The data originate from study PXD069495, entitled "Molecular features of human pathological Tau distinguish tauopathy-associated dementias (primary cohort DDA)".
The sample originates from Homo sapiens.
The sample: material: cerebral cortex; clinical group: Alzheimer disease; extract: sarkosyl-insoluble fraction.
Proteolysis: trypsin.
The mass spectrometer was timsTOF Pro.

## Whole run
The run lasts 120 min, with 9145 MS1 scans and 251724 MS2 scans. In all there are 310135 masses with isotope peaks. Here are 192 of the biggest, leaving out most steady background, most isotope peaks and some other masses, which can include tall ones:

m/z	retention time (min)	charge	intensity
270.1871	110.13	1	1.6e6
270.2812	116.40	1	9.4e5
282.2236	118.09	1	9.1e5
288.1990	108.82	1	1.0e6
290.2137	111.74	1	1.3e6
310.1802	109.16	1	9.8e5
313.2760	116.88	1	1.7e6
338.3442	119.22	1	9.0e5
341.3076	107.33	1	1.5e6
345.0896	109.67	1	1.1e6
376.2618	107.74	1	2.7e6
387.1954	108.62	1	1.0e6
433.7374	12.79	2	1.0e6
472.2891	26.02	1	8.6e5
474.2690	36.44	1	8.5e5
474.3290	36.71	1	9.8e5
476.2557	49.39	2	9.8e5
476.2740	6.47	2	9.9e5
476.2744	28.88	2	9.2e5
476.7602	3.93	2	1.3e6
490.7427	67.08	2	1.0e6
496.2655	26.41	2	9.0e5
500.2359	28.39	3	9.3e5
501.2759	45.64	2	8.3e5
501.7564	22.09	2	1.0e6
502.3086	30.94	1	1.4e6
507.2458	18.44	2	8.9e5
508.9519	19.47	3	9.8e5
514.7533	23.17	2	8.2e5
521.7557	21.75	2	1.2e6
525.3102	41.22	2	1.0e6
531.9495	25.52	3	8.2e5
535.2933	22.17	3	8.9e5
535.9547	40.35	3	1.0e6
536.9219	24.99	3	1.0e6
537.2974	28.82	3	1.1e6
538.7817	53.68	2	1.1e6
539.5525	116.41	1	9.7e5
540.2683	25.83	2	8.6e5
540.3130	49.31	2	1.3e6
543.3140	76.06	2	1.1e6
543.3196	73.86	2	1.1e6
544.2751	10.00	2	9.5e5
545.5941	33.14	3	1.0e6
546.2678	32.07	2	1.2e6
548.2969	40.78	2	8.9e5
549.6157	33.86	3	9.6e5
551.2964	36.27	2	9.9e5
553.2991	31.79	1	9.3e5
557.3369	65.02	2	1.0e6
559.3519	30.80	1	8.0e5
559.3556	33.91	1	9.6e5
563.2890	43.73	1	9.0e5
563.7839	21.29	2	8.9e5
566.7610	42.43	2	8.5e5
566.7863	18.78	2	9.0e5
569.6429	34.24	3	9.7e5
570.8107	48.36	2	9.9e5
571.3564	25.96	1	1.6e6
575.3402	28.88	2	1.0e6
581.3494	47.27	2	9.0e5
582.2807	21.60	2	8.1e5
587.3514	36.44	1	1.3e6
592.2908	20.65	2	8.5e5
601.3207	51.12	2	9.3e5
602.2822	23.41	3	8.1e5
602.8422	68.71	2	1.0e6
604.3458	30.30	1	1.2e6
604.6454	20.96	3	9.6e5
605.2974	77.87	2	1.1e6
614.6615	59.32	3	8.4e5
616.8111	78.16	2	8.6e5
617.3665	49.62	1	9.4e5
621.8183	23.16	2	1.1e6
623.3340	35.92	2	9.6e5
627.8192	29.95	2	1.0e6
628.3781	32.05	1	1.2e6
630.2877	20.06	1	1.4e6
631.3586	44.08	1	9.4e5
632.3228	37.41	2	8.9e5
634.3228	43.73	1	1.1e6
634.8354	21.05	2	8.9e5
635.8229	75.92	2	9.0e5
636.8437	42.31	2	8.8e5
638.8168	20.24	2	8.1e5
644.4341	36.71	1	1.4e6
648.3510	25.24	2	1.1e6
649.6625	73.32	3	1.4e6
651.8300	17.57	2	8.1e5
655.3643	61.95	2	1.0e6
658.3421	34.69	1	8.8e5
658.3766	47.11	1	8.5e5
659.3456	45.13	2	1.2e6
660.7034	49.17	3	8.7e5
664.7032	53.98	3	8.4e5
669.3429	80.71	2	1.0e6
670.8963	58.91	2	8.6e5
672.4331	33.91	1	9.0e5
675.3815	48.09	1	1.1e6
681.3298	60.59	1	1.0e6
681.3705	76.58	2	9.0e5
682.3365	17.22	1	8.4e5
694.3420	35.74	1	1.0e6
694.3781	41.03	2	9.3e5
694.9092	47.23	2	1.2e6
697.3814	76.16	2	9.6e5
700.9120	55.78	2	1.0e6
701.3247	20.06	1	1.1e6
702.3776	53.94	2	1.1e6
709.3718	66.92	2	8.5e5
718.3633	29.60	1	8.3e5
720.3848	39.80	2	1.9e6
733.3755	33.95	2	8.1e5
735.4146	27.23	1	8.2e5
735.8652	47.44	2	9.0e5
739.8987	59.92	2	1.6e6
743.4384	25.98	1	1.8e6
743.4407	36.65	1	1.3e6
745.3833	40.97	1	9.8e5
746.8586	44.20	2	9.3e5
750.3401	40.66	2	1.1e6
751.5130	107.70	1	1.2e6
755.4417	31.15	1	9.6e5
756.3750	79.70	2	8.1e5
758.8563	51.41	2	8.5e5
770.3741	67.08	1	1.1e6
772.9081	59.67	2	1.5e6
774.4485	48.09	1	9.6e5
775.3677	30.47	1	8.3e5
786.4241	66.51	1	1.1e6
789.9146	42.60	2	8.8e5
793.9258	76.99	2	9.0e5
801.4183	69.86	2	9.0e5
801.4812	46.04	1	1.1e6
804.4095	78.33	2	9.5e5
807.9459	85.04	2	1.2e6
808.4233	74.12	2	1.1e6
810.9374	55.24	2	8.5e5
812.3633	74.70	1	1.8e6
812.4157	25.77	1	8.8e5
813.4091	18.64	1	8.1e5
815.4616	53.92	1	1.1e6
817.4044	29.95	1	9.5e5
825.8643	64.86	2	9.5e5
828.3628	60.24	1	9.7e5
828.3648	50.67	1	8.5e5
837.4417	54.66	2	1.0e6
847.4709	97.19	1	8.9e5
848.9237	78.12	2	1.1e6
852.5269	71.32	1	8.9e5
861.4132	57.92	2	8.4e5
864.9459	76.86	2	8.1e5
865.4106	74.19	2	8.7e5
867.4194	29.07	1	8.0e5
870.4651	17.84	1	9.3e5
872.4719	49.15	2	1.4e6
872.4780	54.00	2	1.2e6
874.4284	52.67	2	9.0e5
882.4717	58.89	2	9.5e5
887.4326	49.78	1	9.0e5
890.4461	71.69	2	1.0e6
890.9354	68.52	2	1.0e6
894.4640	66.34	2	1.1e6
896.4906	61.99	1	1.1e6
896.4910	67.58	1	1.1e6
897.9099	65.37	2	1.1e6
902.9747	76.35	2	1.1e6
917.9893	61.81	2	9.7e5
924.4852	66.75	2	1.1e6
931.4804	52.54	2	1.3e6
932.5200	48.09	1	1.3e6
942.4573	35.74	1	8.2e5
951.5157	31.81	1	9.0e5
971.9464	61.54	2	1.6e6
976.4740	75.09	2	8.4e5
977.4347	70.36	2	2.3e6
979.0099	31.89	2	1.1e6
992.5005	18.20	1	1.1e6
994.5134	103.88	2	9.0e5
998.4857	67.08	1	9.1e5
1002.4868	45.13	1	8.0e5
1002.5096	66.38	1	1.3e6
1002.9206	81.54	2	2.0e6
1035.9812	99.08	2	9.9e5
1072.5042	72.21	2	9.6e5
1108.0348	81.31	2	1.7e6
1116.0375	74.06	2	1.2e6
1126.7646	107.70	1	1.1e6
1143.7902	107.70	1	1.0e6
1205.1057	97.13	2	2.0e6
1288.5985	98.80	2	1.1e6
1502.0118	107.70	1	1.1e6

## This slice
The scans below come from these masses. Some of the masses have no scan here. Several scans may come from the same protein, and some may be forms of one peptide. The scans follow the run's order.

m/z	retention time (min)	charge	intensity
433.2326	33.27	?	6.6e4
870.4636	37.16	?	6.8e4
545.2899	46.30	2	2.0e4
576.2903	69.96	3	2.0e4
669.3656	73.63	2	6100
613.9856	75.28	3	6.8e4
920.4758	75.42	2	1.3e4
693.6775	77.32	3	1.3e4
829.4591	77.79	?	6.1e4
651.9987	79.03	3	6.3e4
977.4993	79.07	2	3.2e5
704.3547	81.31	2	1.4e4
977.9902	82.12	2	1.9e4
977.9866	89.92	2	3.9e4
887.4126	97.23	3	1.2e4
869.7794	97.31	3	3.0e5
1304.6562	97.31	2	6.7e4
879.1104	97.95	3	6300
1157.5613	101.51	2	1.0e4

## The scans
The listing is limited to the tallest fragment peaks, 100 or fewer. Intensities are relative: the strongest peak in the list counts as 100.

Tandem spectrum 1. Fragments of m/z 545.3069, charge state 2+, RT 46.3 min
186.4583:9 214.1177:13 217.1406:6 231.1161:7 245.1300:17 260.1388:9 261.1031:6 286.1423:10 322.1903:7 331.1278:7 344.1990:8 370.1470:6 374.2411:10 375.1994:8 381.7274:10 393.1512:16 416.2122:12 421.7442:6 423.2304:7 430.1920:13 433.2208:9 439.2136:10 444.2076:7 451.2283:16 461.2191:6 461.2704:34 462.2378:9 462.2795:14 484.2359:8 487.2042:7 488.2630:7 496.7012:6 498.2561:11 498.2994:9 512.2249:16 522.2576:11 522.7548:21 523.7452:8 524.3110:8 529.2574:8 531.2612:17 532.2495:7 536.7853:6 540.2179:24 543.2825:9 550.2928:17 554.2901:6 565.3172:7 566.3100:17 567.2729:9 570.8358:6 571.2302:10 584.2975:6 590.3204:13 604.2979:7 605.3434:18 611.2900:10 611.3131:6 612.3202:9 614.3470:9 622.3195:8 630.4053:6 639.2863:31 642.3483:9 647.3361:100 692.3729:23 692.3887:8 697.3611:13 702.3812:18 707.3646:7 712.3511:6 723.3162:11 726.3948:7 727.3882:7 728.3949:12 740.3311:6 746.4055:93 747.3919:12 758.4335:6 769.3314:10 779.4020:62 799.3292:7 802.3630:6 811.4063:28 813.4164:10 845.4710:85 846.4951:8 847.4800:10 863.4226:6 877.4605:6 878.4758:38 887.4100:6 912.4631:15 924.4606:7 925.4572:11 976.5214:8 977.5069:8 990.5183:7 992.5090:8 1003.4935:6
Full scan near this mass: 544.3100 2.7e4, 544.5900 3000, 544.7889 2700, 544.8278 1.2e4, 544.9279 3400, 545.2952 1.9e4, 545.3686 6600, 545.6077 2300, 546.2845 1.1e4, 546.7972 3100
Candidates, best first: {"LMVVGESGLGK": "very strong, 99%"}
Annotated peaks: 217.1406 a2; 245.1300 b2; 286.1423 int VGE; 331.1278 int GESG; 344.1990 b3; 374.2411 y4; 461.2704 y5; 536.7853 p-NH3^2; 590.3204 y6; 611.3131 b6-H2O; 647.3361 y7; 728.3949 y8-H2O; 746.4055 y8; 845.4710 y9; 976.5214 y10

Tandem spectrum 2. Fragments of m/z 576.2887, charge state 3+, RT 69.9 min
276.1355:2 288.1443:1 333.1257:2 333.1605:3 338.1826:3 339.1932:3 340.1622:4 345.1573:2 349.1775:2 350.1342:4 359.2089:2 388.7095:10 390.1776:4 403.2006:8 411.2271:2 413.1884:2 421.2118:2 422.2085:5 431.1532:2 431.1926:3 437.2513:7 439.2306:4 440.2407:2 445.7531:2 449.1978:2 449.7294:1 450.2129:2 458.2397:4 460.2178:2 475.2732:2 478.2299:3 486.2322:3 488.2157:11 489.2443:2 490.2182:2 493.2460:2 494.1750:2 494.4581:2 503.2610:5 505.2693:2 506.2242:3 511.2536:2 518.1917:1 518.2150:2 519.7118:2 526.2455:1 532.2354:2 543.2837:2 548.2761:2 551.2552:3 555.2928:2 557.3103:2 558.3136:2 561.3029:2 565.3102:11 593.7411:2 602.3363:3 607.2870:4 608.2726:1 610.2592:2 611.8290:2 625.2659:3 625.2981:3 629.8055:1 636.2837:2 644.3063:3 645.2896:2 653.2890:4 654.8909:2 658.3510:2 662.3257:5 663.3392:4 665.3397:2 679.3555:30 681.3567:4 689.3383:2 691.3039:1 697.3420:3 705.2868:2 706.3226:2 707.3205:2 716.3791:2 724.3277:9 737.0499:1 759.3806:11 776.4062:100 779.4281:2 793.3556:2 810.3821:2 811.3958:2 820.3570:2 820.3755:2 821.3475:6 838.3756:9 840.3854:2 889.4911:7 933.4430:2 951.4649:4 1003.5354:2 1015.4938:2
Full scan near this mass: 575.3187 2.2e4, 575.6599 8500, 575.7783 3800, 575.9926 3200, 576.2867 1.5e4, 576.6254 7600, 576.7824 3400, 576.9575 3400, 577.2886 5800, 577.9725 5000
Candidates, best first: {"EGYVGFANLPNQVYR": "very strong, 99%"}
Annotated peaks: 276.1355 int GFA; 338.1826 y2; 340.1622 int PNQ; 350.1342 b3; 388.7095 y6^2; 390.1776 int GFAN; 421.2118 a4; 431.1926 b4-H2O; 437.2513 y3; 439.2306 int NLPN; 449.1978 b4; 478.2299 a5; 488.2157 b5-H2O; 506.2242 b5; 548.2761 y4-NH3; 565.3102 y4; 625.2981 a6; 653.2890 b6; 662.3257 y5-NH3; 679.3555 y5; 706.3226 b7-H2O; 724.3277 b7; 759.3806 y6-NH3; 776.4062 y6; 810.3821 a8; 820.3570 b8-H2O; 821.3475 b8-NH3; 838.3756 b8; 889.4911 y7; 933.4430 b9-H2O; 951.4649 b9; 1003.5354 y8

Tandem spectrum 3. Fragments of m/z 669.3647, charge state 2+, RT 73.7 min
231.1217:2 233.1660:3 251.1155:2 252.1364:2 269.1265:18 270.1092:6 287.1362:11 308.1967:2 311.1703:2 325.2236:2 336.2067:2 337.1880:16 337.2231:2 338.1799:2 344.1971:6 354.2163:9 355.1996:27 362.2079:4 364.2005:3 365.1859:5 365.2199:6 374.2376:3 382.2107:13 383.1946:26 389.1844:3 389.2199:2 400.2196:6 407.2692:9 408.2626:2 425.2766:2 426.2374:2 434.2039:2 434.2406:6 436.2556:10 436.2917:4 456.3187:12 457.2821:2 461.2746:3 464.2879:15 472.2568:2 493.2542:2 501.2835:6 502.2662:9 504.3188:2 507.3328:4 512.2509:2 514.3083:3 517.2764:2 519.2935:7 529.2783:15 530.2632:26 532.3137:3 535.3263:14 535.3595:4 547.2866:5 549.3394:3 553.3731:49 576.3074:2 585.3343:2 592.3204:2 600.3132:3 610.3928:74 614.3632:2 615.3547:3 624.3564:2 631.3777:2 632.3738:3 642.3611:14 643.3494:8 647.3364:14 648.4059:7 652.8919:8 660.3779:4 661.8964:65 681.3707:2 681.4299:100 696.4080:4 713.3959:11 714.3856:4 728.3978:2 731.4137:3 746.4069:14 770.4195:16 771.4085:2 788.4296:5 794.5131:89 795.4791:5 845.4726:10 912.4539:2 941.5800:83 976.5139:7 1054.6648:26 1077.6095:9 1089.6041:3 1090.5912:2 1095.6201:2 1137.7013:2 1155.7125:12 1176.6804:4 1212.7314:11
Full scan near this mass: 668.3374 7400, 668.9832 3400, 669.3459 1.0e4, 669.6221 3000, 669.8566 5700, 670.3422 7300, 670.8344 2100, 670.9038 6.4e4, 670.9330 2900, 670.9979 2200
Against scan 1, the neutral mass is about 248.12 Da heavier. The peaks in common include scan 1's y4, y5, y7, y8, y9 and y10. Shifted by that mass: scan 1's b2 to 493.2542 (b4 here), b3 to 592.3204 (b5 here).
Candidates, best first: {"FTLMVVGESGLGK": "strong, 90%"}
Annotated peaks: 344.1971 b3-H2O; 362.2079 b3; 365.1859 y8-NH3^2; 374.2376 y4; 461.2746 y5; 493.2542 b4; 592.3204 b5; 647.3364 y7; 728.3978 y8-H2O; 746.4069 y8; 845.4726 y9; 976.5139 y10; 1089.6041 y11

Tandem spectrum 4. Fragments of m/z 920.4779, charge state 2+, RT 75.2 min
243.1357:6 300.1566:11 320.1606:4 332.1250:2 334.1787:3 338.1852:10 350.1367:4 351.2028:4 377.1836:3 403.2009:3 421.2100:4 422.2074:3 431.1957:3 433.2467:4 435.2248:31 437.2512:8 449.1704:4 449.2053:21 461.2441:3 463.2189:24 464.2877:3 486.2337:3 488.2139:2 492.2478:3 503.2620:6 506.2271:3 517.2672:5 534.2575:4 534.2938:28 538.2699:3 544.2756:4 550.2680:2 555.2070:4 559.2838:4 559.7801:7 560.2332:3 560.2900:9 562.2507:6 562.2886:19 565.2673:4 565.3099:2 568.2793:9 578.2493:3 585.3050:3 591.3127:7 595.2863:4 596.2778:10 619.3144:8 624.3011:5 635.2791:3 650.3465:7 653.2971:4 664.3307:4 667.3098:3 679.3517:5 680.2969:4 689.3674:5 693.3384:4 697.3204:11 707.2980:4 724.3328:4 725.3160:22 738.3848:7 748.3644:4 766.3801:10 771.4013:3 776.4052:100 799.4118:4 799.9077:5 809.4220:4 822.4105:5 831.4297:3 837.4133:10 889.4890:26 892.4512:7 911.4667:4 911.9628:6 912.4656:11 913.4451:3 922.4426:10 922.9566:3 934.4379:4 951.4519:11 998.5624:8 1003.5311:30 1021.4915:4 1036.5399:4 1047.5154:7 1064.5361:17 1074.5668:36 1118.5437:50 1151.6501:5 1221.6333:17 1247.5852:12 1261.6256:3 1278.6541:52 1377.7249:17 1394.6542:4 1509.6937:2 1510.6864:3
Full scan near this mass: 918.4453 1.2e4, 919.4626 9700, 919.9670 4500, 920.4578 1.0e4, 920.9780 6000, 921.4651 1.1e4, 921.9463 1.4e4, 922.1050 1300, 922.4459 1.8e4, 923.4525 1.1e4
Compared with scan 2, this peptide measures about 113.10 Da heavier. Shared peaks include that scan's y2, y3, y4, y5, y6, y7 and y8. Shifted by that mass: that scan's b4 to 562.2886 (b5 here), b5 to 619.3144 (b6 here), b6 to 766.3801 (b7 here), b7 to 837.4133 (b8 here), b8 to 951.4519 (b9 here).
Candidates, best first: {"LEGYVGFANLPNQVYR": "very strong, 99%"}
Annotated peaks: 243.1357 b2; 300.1566 b3; 320.1606 int GYV; 332.1250 int EGY-H2O; 338.1852 y2; 350.1367 int EGY; 377.1836 int GYVG; 435.2248 a4; 437.2512 y3; 449.2053 int EGYV; 463.2189 b4; 534.2938 a5; 544.2756 b5-H2O; 562.2886 b5; 565.3099 y4; 591.3127 a6; 619.3144 b6; 679.3517 y5; 689.3674 y12^2; 738.3848 a7; 748.3644 b7-H2O; 766.3801 b7; 776.4052 y6; 799.4118 y14^2; 799.9077 y14^2+i; 809.4220 a8; 837.4133 b8; 889.4890 y7; 911.4667 p-H2O^2; 911.9628 p-NH3^2; 912.4656 p-NH3^2+i; 934.4379 b9-NH3; 951.4519 b9; 1003.5311 y8; 1036.5399 a10; 1047.5154 b10-NH3; 1064.5361 b10; 1074.5668 y9; 1221.6333 y10; 1261.6256 y11-NH3; 1278.6541 y11; 1377.7249 y12

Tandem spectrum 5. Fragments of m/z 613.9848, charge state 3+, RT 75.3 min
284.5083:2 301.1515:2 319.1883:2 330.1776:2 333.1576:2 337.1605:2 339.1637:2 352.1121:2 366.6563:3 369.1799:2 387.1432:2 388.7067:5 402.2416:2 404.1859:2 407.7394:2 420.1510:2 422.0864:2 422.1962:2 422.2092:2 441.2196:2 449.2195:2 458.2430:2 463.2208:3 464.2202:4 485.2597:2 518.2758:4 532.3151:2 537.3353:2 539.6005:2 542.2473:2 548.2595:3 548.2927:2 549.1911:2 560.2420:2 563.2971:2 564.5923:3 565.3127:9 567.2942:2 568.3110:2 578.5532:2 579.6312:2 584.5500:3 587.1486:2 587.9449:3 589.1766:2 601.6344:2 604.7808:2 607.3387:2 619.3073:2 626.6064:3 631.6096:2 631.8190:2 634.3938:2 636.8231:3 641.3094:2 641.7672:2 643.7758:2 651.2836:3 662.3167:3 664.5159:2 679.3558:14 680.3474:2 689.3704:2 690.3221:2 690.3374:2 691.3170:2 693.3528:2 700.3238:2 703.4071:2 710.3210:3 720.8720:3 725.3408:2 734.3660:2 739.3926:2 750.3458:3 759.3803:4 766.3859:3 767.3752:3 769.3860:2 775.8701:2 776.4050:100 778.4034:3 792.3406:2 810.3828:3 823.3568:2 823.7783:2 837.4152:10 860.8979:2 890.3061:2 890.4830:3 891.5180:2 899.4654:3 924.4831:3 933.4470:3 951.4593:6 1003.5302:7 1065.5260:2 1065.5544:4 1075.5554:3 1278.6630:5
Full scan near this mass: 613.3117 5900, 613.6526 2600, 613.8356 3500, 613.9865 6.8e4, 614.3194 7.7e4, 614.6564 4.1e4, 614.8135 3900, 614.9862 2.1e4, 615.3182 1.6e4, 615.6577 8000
Same neutral mass as scan 4, in a different charge state and at about the same time. Recurring here: scan 4's b8, b9, y4, y5, y6, y8, y11 and y12^2.
Candidates, best first: {"LEGYVGFANLPNQVYR": "very strong, 99%"}
Annotated peaks: 333.1576 int FAN; 388.7067 y6^2; 463.2208 b4; 548.2927 y4-NH3; 565.3127 y4; 619.3073 b6; 679.3558 y5; 689.3704 y12^2; 759.3803 y6-NH3; 766.3859 b7; 776.4050 y6; 837.4152 b8; 933.4470 b9-H2O; 951.4593 b9; 1003.5302 y8; 1278.6630 y11

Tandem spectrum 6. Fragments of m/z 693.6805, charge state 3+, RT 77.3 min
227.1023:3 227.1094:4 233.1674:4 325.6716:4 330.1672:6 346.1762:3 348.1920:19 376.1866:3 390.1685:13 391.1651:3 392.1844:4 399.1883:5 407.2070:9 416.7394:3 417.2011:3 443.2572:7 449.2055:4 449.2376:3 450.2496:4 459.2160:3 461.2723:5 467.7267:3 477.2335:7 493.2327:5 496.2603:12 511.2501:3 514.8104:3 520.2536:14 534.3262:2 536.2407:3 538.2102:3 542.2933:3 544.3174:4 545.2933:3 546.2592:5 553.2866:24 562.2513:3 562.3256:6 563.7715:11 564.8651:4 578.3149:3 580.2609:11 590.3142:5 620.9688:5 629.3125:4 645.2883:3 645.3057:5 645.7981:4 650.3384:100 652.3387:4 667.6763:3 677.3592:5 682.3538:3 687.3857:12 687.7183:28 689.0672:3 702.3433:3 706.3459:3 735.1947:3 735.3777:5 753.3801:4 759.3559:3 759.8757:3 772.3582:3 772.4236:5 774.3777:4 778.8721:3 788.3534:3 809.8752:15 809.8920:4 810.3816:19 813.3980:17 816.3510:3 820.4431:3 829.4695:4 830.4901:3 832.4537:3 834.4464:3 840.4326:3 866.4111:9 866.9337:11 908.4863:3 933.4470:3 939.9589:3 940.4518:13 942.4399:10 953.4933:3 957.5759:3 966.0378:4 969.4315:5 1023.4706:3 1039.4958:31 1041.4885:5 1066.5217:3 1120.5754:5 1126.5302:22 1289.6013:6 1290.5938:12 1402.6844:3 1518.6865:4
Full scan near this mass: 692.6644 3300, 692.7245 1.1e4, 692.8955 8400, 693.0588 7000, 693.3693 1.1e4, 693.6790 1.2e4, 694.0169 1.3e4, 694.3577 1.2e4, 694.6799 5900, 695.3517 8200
Candidates, best first: {"SLFLTDLYSPEYPGPSHR": "very strong, 99%"}
Annotated peaks: 227.1023 int PE; 325.6716 y6^2; 330.1672 int LTD; 348.1920 b3; 390.1685 int PEY; 392.1844 int DLY; 407.2070 y7^2; 443.2572 b4-H2O; 461.2723 b4; 477.2335 int FLTD; 493.2327 int TDLY; 496.2603 y4; 511.2501 y9-H2O^2; 520.2536 y9^2; 534.3262 a5; 544.3174 b5-H2O; 553.2866 y5; 562.3256 b5; 563.7715 y10^2; 645.3057 y11^2; 650.3384 y6; 677.3592 b6; 759.3559 y13^2; 772.4236 b7-H2O; 809.8752 y14^2; 810.3816 y14^2+i; 813.3980 y7; 866.4111 y15^2; 939.9589 y16^2; 942.4399 y8; 953.4933 b8; 1039.4958 y9; 1126.5302 y10; 1289.6013 y11; 1402.6844 y12

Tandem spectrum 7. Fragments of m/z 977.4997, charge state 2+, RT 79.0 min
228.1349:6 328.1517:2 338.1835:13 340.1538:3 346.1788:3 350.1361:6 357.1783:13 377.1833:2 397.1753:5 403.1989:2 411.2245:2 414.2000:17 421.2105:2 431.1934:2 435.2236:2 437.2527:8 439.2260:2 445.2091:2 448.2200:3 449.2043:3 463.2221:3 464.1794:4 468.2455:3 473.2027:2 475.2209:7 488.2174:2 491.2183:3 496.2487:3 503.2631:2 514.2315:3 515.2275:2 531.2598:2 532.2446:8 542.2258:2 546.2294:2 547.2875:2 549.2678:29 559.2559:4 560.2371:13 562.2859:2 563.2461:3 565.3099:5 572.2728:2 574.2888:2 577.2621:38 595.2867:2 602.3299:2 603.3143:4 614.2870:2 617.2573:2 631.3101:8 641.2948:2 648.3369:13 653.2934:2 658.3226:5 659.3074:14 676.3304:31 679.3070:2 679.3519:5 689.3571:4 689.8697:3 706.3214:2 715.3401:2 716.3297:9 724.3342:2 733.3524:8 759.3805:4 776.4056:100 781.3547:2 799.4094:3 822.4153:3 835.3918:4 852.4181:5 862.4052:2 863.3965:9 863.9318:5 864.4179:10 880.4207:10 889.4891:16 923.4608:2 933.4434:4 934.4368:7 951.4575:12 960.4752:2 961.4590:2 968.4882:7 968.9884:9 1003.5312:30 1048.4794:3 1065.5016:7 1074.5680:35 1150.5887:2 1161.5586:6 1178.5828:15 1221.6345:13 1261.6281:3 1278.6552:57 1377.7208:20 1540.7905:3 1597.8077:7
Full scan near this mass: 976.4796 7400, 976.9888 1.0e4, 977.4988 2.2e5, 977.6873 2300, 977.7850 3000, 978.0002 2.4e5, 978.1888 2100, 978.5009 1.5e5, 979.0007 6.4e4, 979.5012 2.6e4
Relative to scan 4, the neutral mass is about 114.04 Da heavier. The peaks in common include scan 4's y6, y7, y8, y9, y10, y11, y12 and y14^2. Shifted by that mass: that scan's b2 to 357.1783 (b3 here), b3 to 414.2000 (b4 here), b4 to 577.2621 (b5 here), b5 to 676.3304 (b6 here), b6 to 733.3524 (b7 here).
Candidates, best first: {"NLEGYVGFANLPNQVYR": "very strong, 99%"}
Annotated peaks: 228.1349 b2; 338.1835 y2; 340.1538 b3-NH3; 350.1361 int EGY; 357.1783 b3; 377.1833 int GYVG; 397.1753 b4-NH3; 414.2000 b4; 437.2527 y3; 449.2043 int EGYV; 463.2221 int LEGY; 549.2678 a5; 559.2559 b5-H2O; 560.2371 b5-NH3; 565.3099 y4; 577.2621 b5; 648.3369 a6; 658.3226 b6-H2O; 659.3074 b6-NH3; 676.3304 b6; 679.3519 y5; 715.3401 b7-H2O; 716.3297 b7-NH3; 733.3524 b7; 759.3805 y6-NH3; 776.4056 y6; 799.4094 y14^2; 862.4052 b8-H2O; 863.3965 b8-NH3; 863.9318 y15^2; 880.4207 b8; 889.4891 y7; 923.4608 a9; 933.4434 b9-H2O; 934.4368 b9-NH3; 951.4575 b9; 968.4882 p-H2O^2; 968.9884 p-NH3^2; 1003.5312 y8; 1048.4794 b10-NH3; 1065.5016 b10; 1074.5680 y9; 1150.5887 a11; 1161.5586 b11-NH3; 1178.5828 b11; 1221.6345 y10; 1261.6281 y11-NH3; 1278.6552 y11; 1377.7208 y12; 1540.7905 y13; 1597.8077 y14

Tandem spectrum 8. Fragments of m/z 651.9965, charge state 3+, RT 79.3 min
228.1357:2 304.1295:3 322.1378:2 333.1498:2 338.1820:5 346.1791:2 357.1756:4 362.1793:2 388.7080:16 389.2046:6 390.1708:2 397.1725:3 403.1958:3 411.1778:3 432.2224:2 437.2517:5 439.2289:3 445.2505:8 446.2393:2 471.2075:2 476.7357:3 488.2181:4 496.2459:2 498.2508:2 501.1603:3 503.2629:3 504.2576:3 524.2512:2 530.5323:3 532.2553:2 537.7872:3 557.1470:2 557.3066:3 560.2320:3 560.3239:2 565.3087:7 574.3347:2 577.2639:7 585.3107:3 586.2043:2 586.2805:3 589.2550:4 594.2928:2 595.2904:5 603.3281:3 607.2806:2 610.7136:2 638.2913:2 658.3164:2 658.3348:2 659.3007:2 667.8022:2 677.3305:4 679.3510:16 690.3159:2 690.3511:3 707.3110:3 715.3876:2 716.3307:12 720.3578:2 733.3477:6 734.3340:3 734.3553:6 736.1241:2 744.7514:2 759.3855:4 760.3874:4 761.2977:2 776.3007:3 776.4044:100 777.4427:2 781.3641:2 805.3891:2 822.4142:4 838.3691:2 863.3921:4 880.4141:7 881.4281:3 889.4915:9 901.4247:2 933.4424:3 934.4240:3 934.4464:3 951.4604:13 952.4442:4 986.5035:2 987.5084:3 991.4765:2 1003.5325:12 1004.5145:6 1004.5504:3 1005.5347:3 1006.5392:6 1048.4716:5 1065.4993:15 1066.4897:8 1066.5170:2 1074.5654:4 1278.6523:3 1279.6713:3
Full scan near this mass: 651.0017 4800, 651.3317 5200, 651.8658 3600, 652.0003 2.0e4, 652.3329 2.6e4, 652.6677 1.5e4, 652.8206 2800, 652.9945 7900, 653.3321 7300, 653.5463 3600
The same neutral mass as scan 7, at another charge and at about the same time. Recurring here: scan 7's y3, y4, y5, y6, y7, y8, y9 and y11.
Candidates, best first: {"NLEGYVGFANLPNQVYR": "very strong, 99%"}
Annotated peaks: 228.1357 b2; 338.1820 y2; 357.1756 b3; 388.7080 y6^2; 397.1725 b4-NH3; 437.2517 y3; 439.2289 int NLPN; 445.2505 y7^2; 446.2393 int FANL; 537.7872 y9^2; 560.2320 b5-NH3; 565.3087 y4; 577.2639 b5; 658.3164 b6-H2O; 659.3007 b6-NH3; 679.3510 y5; 716.3307 b7-NH3; 733.3477 b7; 759.3855 y6-NH3; 776.4044 y6; 863.3921 b8-NH3; 880.4141 b8; 889.4915 y7; 933.4424 b9-H2O; 934.4240 b9-NH3; 934.4464 b9-H2O+i; 951.4604 b9; 986.5035 y8-NH3; 987.5084 y8-NH3+i; 1003.5325 y8; 1048.4716 b10-NH3; 1065.4993 b10; 1074.5654 y9; 1278.6523 y11

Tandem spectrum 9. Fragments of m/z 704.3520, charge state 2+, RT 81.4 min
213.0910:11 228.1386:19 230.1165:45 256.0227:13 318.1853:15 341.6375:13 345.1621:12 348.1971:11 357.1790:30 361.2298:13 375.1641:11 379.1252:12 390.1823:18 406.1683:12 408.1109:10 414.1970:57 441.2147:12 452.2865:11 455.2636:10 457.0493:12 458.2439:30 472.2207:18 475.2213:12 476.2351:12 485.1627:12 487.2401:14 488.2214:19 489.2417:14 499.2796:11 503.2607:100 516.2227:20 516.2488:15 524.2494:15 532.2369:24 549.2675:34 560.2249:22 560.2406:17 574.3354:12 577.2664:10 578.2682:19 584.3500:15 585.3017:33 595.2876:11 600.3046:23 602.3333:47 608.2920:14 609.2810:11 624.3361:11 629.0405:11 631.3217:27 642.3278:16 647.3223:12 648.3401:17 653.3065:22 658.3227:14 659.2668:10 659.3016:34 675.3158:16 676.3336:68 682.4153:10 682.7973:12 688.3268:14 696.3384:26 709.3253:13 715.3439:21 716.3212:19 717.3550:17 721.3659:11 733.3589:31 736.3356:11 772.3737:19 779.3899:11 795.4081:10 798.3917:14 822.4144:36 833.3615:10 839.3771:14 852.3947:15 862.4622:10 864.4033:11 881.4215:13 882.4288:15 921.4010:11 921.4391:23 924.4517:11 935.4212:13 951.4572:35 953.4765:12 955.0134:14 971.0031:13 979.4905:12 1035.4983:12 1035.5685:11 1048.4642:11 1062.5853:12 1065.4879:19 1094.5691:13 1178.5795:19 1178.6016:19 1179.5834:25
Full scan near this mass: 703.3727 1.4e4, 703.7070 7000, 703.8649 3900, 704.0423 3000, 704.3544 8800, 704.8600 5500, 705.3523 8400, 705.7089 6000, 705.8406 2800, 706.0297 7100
Relative to scan 8, this peptide measures about 546.28 Da lighter. The peaks in common include that scan's b2, b3, b5, b7, b9 and b10.
Candidates, best first: {"NLEGYVGFANLPN": "very strong, 99%"}
Annotated peaks: 213.0910 y2-NH3; 228.1386 b2; 230.1165 y2; 357.1790 b3; 390.1823 int GFAN; 414.1970 b4; 549.2675 a5; 560.2406 b5-NH3; 577.2664 b5; 648.3401 a6; 658.3227 b6-H2O; 659.3016 b6-NH3; 676.3336 b6; 715.3439 b7-H2O; 716.3212 b7-NH3; 733.3589 b7; 951.4572 b9; 1048.4642 b10-NH3; 1065.4879 b10; 1178.5795 b11; 1179.5834 b11+i

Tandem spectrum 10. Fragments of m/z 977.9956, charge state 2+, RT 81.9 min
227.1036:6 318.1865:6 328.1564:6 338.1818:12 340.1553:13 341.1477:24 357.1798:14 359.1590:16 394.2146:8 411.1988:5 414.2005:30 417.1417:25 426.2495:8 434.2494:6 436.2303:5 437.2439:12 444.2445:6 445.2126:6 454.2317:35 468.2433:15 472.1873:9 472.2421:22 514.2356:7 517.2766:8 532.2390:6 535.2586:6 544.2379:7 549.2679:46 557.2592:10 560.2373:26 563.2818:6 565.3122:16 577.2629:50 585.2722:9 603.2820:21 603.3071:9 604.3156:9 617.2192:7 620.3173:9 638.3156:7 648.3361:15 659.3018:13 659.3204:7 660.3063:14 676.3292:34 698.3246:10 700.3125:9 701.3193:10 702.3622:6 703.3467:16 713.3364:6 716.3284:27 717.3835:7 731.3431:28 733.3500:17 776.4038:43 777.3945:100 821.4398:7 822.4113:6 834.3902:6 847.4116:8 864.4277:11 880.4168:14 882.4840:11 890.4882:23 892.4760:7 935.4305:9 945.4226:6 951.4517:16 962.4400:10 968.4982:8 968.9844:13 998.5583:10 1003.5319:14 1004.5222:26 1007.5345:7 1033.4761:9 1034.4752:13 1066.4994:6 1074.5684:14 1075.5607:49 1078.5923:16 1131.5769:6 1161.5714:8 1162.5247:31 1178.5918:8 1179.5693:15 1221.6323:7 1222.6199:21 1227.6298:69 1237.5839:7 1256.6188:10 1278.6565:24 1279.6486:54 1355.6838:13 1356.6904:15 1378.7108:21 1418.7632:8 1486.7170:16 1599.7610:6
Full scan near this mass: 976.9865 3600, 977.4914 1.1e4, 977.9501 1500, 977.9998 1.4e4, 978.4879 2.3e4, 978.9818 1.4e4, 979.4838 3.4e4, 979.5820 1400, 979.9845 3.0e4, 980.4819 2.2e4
Compared with scan 7, this peptide measures about 0.99 Da heavier. Shared peaks include that scan's b6, b7, b8, b9, b11, y2, y3 and y4. Moved by the same mass: that scan's y6 to 777.3945, y7 to 890.4882, y8 to 1004.5222, y9 to 1075.5607, y10 to 1222.6199.
Candidates, best first: {"NLEGYVGFANLPN[Deamidated]QVYR": "strong, 90%"}
Annotated peaks: 338.1818 y2; 340.1553 b3-NH3; 341.1477 int PN[Deamidated]Q; 357.1798 b3; 414.2005 b4; 437.2439 y3; 454.2317 int LPN[Deamidated]Q; 549.2679 a5; 560.2373 b5-NH3; 565.3122 y4; 577.2629 b5; 603.2820 int PN[Deamidated]QVY; 603.3071 y10-NH3^2; 648.3361 a6; 659.3018 b6-NH3; 676.3292 b6; 716.3284 b7-NH3; 733.3500 b7; 777.3945 y6; 864.4277 y15^2; 880.4168 b8; 890.4882 y7; 951.4517 b9; 968.9844 p-H2O^2; 1004.5222 y8; 1075.5607 y9; 1161.5714 b11-NH3; 1178.5918 b11; 1222.6199 y10; 1279.6486 y11; 1378.7108 y12; 1599.7610 b15-H2O

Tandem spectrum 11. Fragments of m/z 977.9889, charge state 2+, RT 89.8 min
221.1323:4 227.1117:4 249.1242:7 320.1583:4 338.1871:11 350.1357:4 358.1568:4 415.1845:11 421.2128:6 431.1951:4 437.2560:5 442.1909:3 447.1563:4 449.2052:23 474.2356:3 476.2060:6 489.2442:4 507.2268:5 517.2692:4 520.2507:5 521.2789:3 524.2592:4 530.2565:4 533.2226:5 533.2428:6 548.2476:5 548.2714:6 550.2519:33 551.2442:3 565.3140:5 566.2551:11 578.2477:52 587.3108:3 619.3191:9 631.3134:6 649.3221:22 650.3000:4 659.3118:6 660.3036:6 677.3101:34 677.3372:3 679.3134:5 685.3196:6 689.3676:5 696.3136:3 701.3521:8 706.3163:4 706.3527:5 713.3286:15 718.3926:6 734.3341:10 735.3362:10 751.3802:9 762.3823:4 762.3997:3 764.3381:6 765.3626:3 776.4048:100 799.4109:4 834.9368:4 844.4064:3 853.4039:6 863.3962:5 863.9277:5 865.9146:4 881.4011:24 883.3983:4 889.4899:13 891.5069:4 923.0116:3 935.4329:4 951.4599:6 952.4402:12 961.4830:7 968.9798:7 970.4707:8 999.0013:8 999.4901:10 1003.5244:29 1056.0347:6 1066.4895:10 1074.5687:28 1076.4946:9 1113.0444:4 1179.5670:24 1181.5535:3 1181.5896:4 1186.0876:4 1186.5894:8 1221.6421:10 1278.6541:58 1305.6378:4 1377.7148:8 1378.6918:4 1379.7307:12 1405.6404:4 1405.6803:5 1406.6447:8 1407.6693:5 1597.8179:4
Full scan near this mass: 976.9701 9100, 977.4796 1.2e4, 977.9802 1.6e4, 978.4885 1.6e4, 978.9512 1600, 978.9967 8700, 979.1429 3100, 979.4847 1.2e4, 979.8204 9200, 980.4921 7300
Compared with scan 7, this peptide measures about 0.98 Da heavier. The peaks in common include scan 7's y8, y9, y10, y11, y12, y14, y14^2 and y15^2. Moved by the same mass: that scan's b3 to 358.1568, b4 to 415.1845, b5 to 578.2477, b6 to 677.3101, b7 to 734.3341.
Candidates, best first: {"N[Deamidated]LEGYVGFANLPNQVYR": "very strong, 99%"}
Annotated peaks: 320.1583 int GYV; 338.1871 y2; 350.1357 int EGY; 358.1568 b3; 415.1845 b4; 437.2560 y3; 449.2052 int EGYV; 550.2519 a5; 565.3140 y4; 578.2477 b5; 631.3134 y11-NH3^2; 649.3221 a6; 659.3118 b6-H2O; 677.3101 b6; 689.3676 y12^2; 734.3341 b7; 762.3823 y13-NH3^2; 776.4048 y6; 799.4109 y14^2; 853.4039 a8; 863.3962 b8-H2O; 863.9277 y15^2; 881.4011 b8; 889.4899 y7; 935.4329 b9-NH3; 952.4402 b9; 968.9798 p-H2O^2; 1003.5244 y8; 1066.4895 b10; 1074.5687 y9; 1179.5670 b11; 1221.6421 y10; 1278.6541 y11; 1377.7148 y12; 1597.8179 y14

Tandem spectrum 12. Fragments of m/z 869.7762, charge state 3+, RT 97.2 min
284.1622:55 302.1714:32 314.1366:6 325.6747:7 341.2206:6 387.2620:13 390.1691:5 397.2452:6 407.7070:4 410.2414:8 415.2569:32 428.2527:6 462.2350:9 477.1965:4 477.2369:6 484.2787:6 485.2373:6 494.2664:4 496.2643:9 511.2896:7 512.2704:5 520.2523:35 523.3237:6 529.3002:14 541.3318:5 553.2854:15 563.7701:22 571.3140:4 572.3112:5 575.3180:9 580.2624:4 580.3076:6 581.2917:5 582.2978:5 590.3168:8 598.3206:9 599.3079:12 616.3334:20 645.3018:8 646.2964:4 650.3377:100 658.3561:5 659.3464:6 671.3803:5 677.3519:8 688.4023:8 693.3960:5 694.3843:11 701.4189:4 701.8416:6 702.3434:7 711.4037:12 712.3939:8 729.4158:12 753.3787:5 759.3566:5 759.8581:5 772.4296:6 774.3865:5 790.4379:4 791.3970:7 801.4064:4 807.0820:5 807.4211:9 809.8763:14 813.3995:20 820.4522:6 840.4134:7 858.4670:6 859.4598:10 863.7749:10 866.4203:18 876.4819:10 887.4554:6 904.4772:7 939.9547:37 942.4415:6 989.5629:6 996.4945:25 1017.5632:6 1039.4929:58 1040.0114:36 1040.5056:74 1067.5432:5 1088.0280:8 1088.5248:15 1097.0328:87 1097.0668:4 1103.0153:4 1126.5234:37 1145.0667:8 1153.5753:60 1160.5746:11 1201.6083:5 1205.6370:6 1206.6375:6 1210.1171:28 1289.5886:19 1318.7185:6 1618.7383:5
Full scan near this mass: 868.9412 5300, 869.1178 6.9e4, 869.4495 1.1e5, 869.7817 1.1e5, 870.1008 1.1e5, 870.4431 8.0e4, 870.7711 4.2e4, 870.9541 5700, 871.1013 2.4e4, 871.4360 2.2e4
Compared with scan 6, this peptide measures about 528.29 Da heavier. Recurring here: that scan's y10, y10^2, y11, y11^2, y13^2, y14^2, y15^2 and y16^2. Moved by the same mass: scan 6's b3 to 876.4819 (b8 here), b4 to 989.5629 (b9 here), b6 to 1205.6370 (b11 here).
Candidates, best first: {"STLINSLFLTDLYSPEYPGPSHR": "very strong, 99%"}
Annotated peaks: 284.1622 b3-H2O; 302.1714 b3; 314.1366 int SPE; 325.6747 y6^2; 341.2206 int LIN; 387.2620 a4; 390.1691 int PEY; 397.2452 b4-H2O; 415.2569 b4; 428.2527 int LINS; 462.2350 int NSLF; 477.1965 int YSPE; 477.2369 int FLTD; 496.2643 y4; 511.2896 b5-H2O; 512.2704 b5-NH3; 520.2523 y9^2; 529.3002 b5; 553.2854 y5; 563.7701 y10^2; 598.3206 b6-H2O; 599.3079 b6-NH3; 616.3334 b6; 645.3018 y11^2; 650.3377 y6; 701.4189 a7; 701.8416 y12^2; 702.3434 y12^2+i; 711.4037 b7-H2O; 712.3939 b7-NH3; 729.4158 b7; 759.3566 y13^2; 759.8581 y13^2+i; 807.0820 y21^3; 807.4211 y21^3+i; 809.8763 y14^2; 813.3995 y7; 858.4670 b8-H2O; 859.4598 b8-NH3; 863.7749 p-H2O^3; 866.4203 y15^2; 876.4819 b8; 939.9547 y16^2; 942.4415 y8; 989.5629 b9; 996.4945 y17^2; 1039.4929 y9; 1040.0114 y18^2; 1040.5056 y18^2+i; 1088.0280 y19-H2O^2; 1088.5248 y19-NH3^2; 1097.0328 y19^2; 1126.5234 y10; 1145.0667 y20-NH3^2; 1153.5753 y20^2; 1201.6083 y21-NH3^2; 1205.6370 b11; 1206.6375 b11+i; 1210.1171 y21^2; 1289.5886 y11; 1318.7185 b12; 1618.7383 y14

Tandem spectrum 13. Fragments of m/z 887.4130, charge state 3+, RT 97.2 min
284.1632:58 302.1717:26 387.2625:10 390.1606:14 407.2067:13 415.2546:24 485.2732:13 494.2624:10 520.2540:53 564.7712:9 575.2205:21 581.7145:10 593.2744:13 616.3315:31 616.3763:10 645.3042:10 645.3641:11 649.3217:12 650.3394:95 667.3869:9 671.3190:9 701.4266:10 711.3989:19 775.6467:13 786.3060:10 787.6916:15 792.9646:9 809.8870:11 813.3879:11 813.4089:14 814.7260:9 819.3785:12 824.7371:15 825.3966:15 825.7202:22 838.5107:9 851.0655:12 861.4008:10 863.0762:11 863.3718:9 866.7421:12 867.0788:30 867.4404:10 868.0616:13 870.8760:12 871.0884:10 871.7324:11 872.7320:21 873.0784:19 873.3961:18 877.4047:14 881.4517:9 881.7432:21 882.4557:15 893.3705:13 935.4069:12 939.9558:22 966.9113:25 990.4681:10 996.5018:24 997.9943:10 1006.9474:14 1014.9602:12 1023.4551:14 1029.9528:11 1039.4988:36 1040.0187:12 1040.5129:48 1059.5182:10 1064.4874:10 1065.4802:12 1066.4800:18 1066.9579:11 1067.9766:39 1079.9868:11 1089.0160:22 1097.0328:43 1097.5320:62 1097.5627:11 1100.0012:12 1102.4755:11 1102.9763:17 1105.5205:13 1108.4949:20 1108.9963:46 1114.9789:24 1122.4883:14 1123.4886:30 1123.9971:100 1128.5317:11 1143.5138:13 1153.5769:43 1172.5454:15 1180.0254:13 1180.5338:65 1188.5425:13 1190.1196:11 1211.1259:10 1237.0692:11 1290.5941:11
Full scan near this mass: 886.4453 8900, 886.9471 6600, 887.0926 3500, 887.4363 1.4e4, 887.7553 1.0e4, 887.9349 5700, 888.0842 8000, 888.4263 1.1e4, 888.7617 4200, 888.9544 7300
Candidates, best first: no peptide assigned

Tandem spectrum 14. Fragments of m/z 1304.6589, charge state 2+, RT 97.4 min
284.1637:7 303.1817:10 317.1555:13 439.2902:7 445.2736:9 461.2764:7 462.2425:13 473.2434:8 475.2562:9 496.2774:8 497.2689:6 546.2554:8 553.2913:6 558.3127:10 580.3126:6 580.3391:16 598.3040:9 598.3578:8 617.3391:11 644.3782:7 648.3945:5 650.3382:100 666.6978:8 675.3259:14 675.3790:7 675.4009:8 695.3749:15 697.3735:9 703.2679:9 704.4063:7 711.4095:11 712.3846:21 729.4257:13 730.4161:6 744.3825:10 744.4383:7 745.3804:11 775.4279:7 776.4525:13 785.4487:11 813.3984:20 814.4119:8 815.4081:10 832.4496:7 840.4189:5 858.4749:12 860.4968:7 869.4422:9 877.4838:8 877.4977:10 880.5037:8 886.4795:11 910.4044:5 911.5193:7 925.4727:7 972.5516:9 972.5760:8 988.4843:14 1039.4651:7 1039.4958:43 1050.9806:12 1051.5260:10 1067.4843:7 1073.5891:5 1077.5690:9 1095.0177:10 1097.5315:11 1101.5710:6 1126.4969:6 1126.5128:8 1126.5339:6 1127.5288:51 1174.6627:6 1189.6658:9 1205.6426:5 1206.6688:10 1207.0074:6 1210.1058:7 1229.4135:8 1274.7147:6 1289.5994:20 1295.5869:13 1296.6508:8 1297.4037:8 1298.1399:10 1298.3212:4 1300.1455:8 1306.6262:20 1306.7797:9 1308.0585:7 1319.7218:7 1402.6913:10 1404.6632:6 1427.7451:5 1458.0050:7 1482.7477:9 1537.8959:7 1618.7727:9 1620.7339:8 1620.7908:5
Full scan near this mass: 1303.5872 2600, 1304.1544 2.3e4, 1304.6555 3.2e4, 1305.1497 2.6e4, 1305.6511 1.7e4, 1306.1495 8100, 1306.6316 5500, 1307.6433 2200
Candidates, best first: {"STLINSLFLTDLYSPEYPGPSHR with an M+1 precursor": "weak, 60%", "STLIN[Deamidated]SLFLTDLYSPEYPGPSHR": "very weak, 10%"}
The extra dalton could be deamidation or an isotope peak.
Annotated peaks (best match): 284.1637 b3-H2O; 461.2764 int SLFL; 553.2913 y5; 650.3382 y6; 711.4095 b7-H2O; 712.3846 b7-NH3; 729.4257 b7; 813.3984 y7; 858.4749 b8-H2O; 972.5516 b9-NH3; 1039.4958 y9; 1073.5891 b10-NH3; 1126.5339 y10; 1127.5288 y10+i; 1205.6426 b11; 1210.1058 y21^2; 1289.5994 y11; 1402.6913 y12; 1618.7727 y14

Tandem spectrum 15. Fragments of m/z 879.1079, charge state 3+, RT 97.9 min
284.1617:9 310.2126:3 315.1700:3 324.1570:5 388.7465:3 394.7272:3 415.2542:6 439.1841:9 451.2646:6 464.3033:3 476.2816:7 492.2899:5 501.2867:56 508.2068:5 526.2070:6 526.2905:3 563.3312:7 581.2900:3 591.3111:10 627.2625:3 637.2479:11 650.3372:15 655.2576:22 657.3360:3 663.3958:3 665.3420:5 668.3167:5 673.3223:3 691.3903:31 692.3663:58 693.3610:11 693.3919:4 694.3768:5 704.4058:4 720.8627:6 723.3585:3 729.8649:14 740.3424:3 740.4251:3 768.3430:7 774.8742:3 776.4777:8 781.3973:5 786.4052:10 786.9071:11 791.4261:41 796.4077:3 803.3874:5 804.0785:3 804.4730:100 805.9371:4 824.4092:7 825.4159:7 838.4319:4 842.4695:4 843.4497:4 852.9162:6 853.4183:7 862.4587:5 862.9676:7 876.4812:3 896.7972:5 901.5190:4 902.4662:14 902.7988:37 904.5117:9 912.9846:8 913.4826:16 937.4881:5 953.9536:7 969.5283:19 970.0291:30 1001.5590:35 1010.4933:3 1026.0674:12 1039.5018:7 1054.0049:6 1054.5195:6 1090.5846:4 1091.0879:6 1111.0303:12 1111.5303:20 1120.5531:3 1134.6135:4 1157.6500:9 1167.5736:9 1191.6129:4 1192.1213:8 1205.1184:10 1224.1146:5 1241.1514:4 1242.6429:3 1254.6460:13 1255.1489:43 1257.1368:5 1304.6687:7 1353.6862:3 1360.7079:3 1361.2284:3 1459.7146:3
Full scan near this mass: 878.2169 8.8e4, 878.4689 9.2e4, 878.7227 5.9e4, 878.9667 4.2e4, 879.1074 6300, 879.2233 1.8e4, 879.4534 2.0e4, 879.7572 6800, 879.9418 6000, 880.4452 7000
Candidates, best first: {"STLINSLFLTDLYS[Formyl]PEYPGPSHR": "very weak, 25%", "STLINSLFLT[Formyl]DLYSPEYPGPSHR": "very weak, 10%"}
Positional isomers that this scan does not fully resolve.
Annotated peaks (best match): 284.1617 b3-H2O; 415.2542 b4; 650.3372 y6; 876.4812 b8; 953.9536 y16^2; 1010.4933 y17^2; 1039.5018 y9; 1054.0049 y18^2; 1111.0303 y19^2; 1111.5303 y19^2+i; 1167.5736 y20^2; 1224.1146 y21^2

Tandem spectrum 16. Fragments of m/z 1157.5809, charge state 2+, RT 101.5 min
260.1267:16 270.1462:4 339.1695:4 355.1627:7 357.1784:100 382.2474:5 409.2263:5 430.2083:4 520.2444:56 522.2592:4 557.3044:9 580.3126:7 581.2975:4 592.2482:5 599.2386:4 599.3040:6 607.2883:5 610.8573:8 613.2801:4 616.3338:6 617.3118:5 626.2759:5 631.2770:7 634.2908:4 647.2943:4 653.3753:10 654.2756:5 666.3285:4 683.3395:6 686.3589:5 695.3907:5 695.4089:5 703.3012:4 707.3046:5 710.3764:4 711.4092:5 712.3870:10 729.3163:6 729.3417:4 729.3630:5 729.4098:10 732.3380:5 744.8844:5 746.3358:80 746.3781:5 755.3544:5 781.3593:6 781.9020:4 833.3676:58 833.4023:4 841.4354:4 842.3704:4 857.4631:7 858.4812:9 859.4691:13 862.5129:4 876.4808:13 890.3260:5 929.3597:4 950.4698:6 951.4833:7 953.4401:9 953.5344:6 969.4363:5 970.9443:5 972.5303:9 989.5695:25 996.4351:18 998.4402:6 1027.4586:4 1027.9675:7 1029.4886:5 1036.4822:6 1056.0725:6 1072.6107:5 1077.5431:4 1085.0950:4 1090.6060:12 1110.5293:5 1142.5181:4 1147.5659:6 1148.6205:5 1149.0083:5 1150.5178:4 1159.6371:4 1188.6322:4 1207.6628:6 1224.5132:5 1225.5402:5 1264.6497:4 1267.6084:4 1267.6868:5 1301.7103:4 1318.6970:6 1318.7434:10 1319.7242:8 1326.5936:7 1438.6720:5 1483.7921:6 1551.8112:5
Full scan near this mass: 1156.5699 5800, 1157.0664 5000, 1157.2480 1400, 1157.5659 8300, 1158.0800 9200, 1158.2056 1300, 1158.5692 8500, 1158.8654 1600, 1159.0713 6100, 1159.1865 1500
Relative to scan 12, the neutral mass is about 293.16 Da lighter. The peaks in common include scan 12's b6, b7, b8, b9 and b12. Moved by the same mass: scan 12's y5 to 260.1267 (y3 here), y6 to 357.1784 (y4 here), y7 to 520.2444 (y5 here), y9 to 746.3358 (y7 here), y10 to 833.3676 (y8 here).
Candidates, best first: {"STLINSLFLTDLYSPEYPGPS": "very strong, 99%"}
Annotated peaks: 260.1267 y3; 339.1695 y4-H2O; 357.1784 y4; 520.2444 y5; 599.3040 b6-NH3; 616.3338 b6; 631.2770 y6-H2O; 711.4092 b7-H2O; 712.3870 b7-NH3; 729.4098 b7; 746.3358 y7; 833.3676 y8; 858.4812 b8-H2O; 859.4691 b8-NH3; 876.4808 b8; 972.5303 b9-NH3; 989.5695 b9; 996.4351 y9; 1072.6107 b10-H2O; 1090.6060 b10; 1188.6322 b11-NH3; 1301.7103 b12-NH3; 1318.7434 b12; 1438.6720 y13; 1551.8112 b14-NH3

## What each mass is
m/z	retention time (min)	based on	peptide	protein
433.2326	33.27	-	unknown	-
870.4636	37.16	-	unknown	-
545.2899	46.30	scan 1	LMVVGESGLGK	SEPTIN7 (or a close relative)
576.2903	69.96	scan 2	EGYVGFANLPNQVYR	SEPTIN7
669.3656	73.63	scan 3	FTLMVVGESGLGK	SEPTIN7 (or a close relative)
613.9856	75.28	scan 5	LEGYVGFANLPNQVYR	SEPTIN7
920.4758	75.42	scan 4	LEGYVGFANLPNQVYR	SEPTIN7
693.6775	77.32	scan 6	SLFLTDLYSPEYPGPSHR	SEPTIN7
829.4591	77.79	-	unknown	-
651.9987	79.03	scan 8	NLEGYVGFANLPNQVYR	SEPTIN7
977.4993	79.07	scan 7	NLEGYVGFANLPNQVYR	SEPTIN7
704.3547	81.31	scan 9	NLEGYVGFANLPN	SEPTIN7
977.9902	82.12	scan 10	NLEGYVGFANLPN[Deamidated]QVYR	SEPTIN7
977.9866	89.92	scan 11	N[Deamidated]LEGYVGFANLPNQVYR	SEPTIN7
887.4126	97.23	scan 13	unknown	-
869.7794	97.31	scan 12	STLINSLFLTDLYSPEYPGPSHR	SEPTIN7
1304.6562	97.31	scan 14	STLINSLFLTDLYSPEYPGPSHR with an M+1 precursor (uncertain)	SEPTIN7, if the peptide is right
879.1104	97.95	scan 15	STLINSLFLTDLYS[Formyl]PEYPGPSHR (only a guess)	SEPTIN7, if the peptide is right
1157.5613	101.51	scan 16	STLINSLFLTDLYSPEYPGPS	SEPTIN7

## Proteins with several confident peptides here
- Scans 1, 2, 3, 4, 5, 6, 7, 8, 9, 10, 11, 12 and 16: 9 peptides of Septin-7 (SEPTIN7, Q16181). These scans cover residues 26-42 and 51-86 of its 437 residues. 2 of the peptides could also come from a close relative. Scans 14 and 15 may belong here too.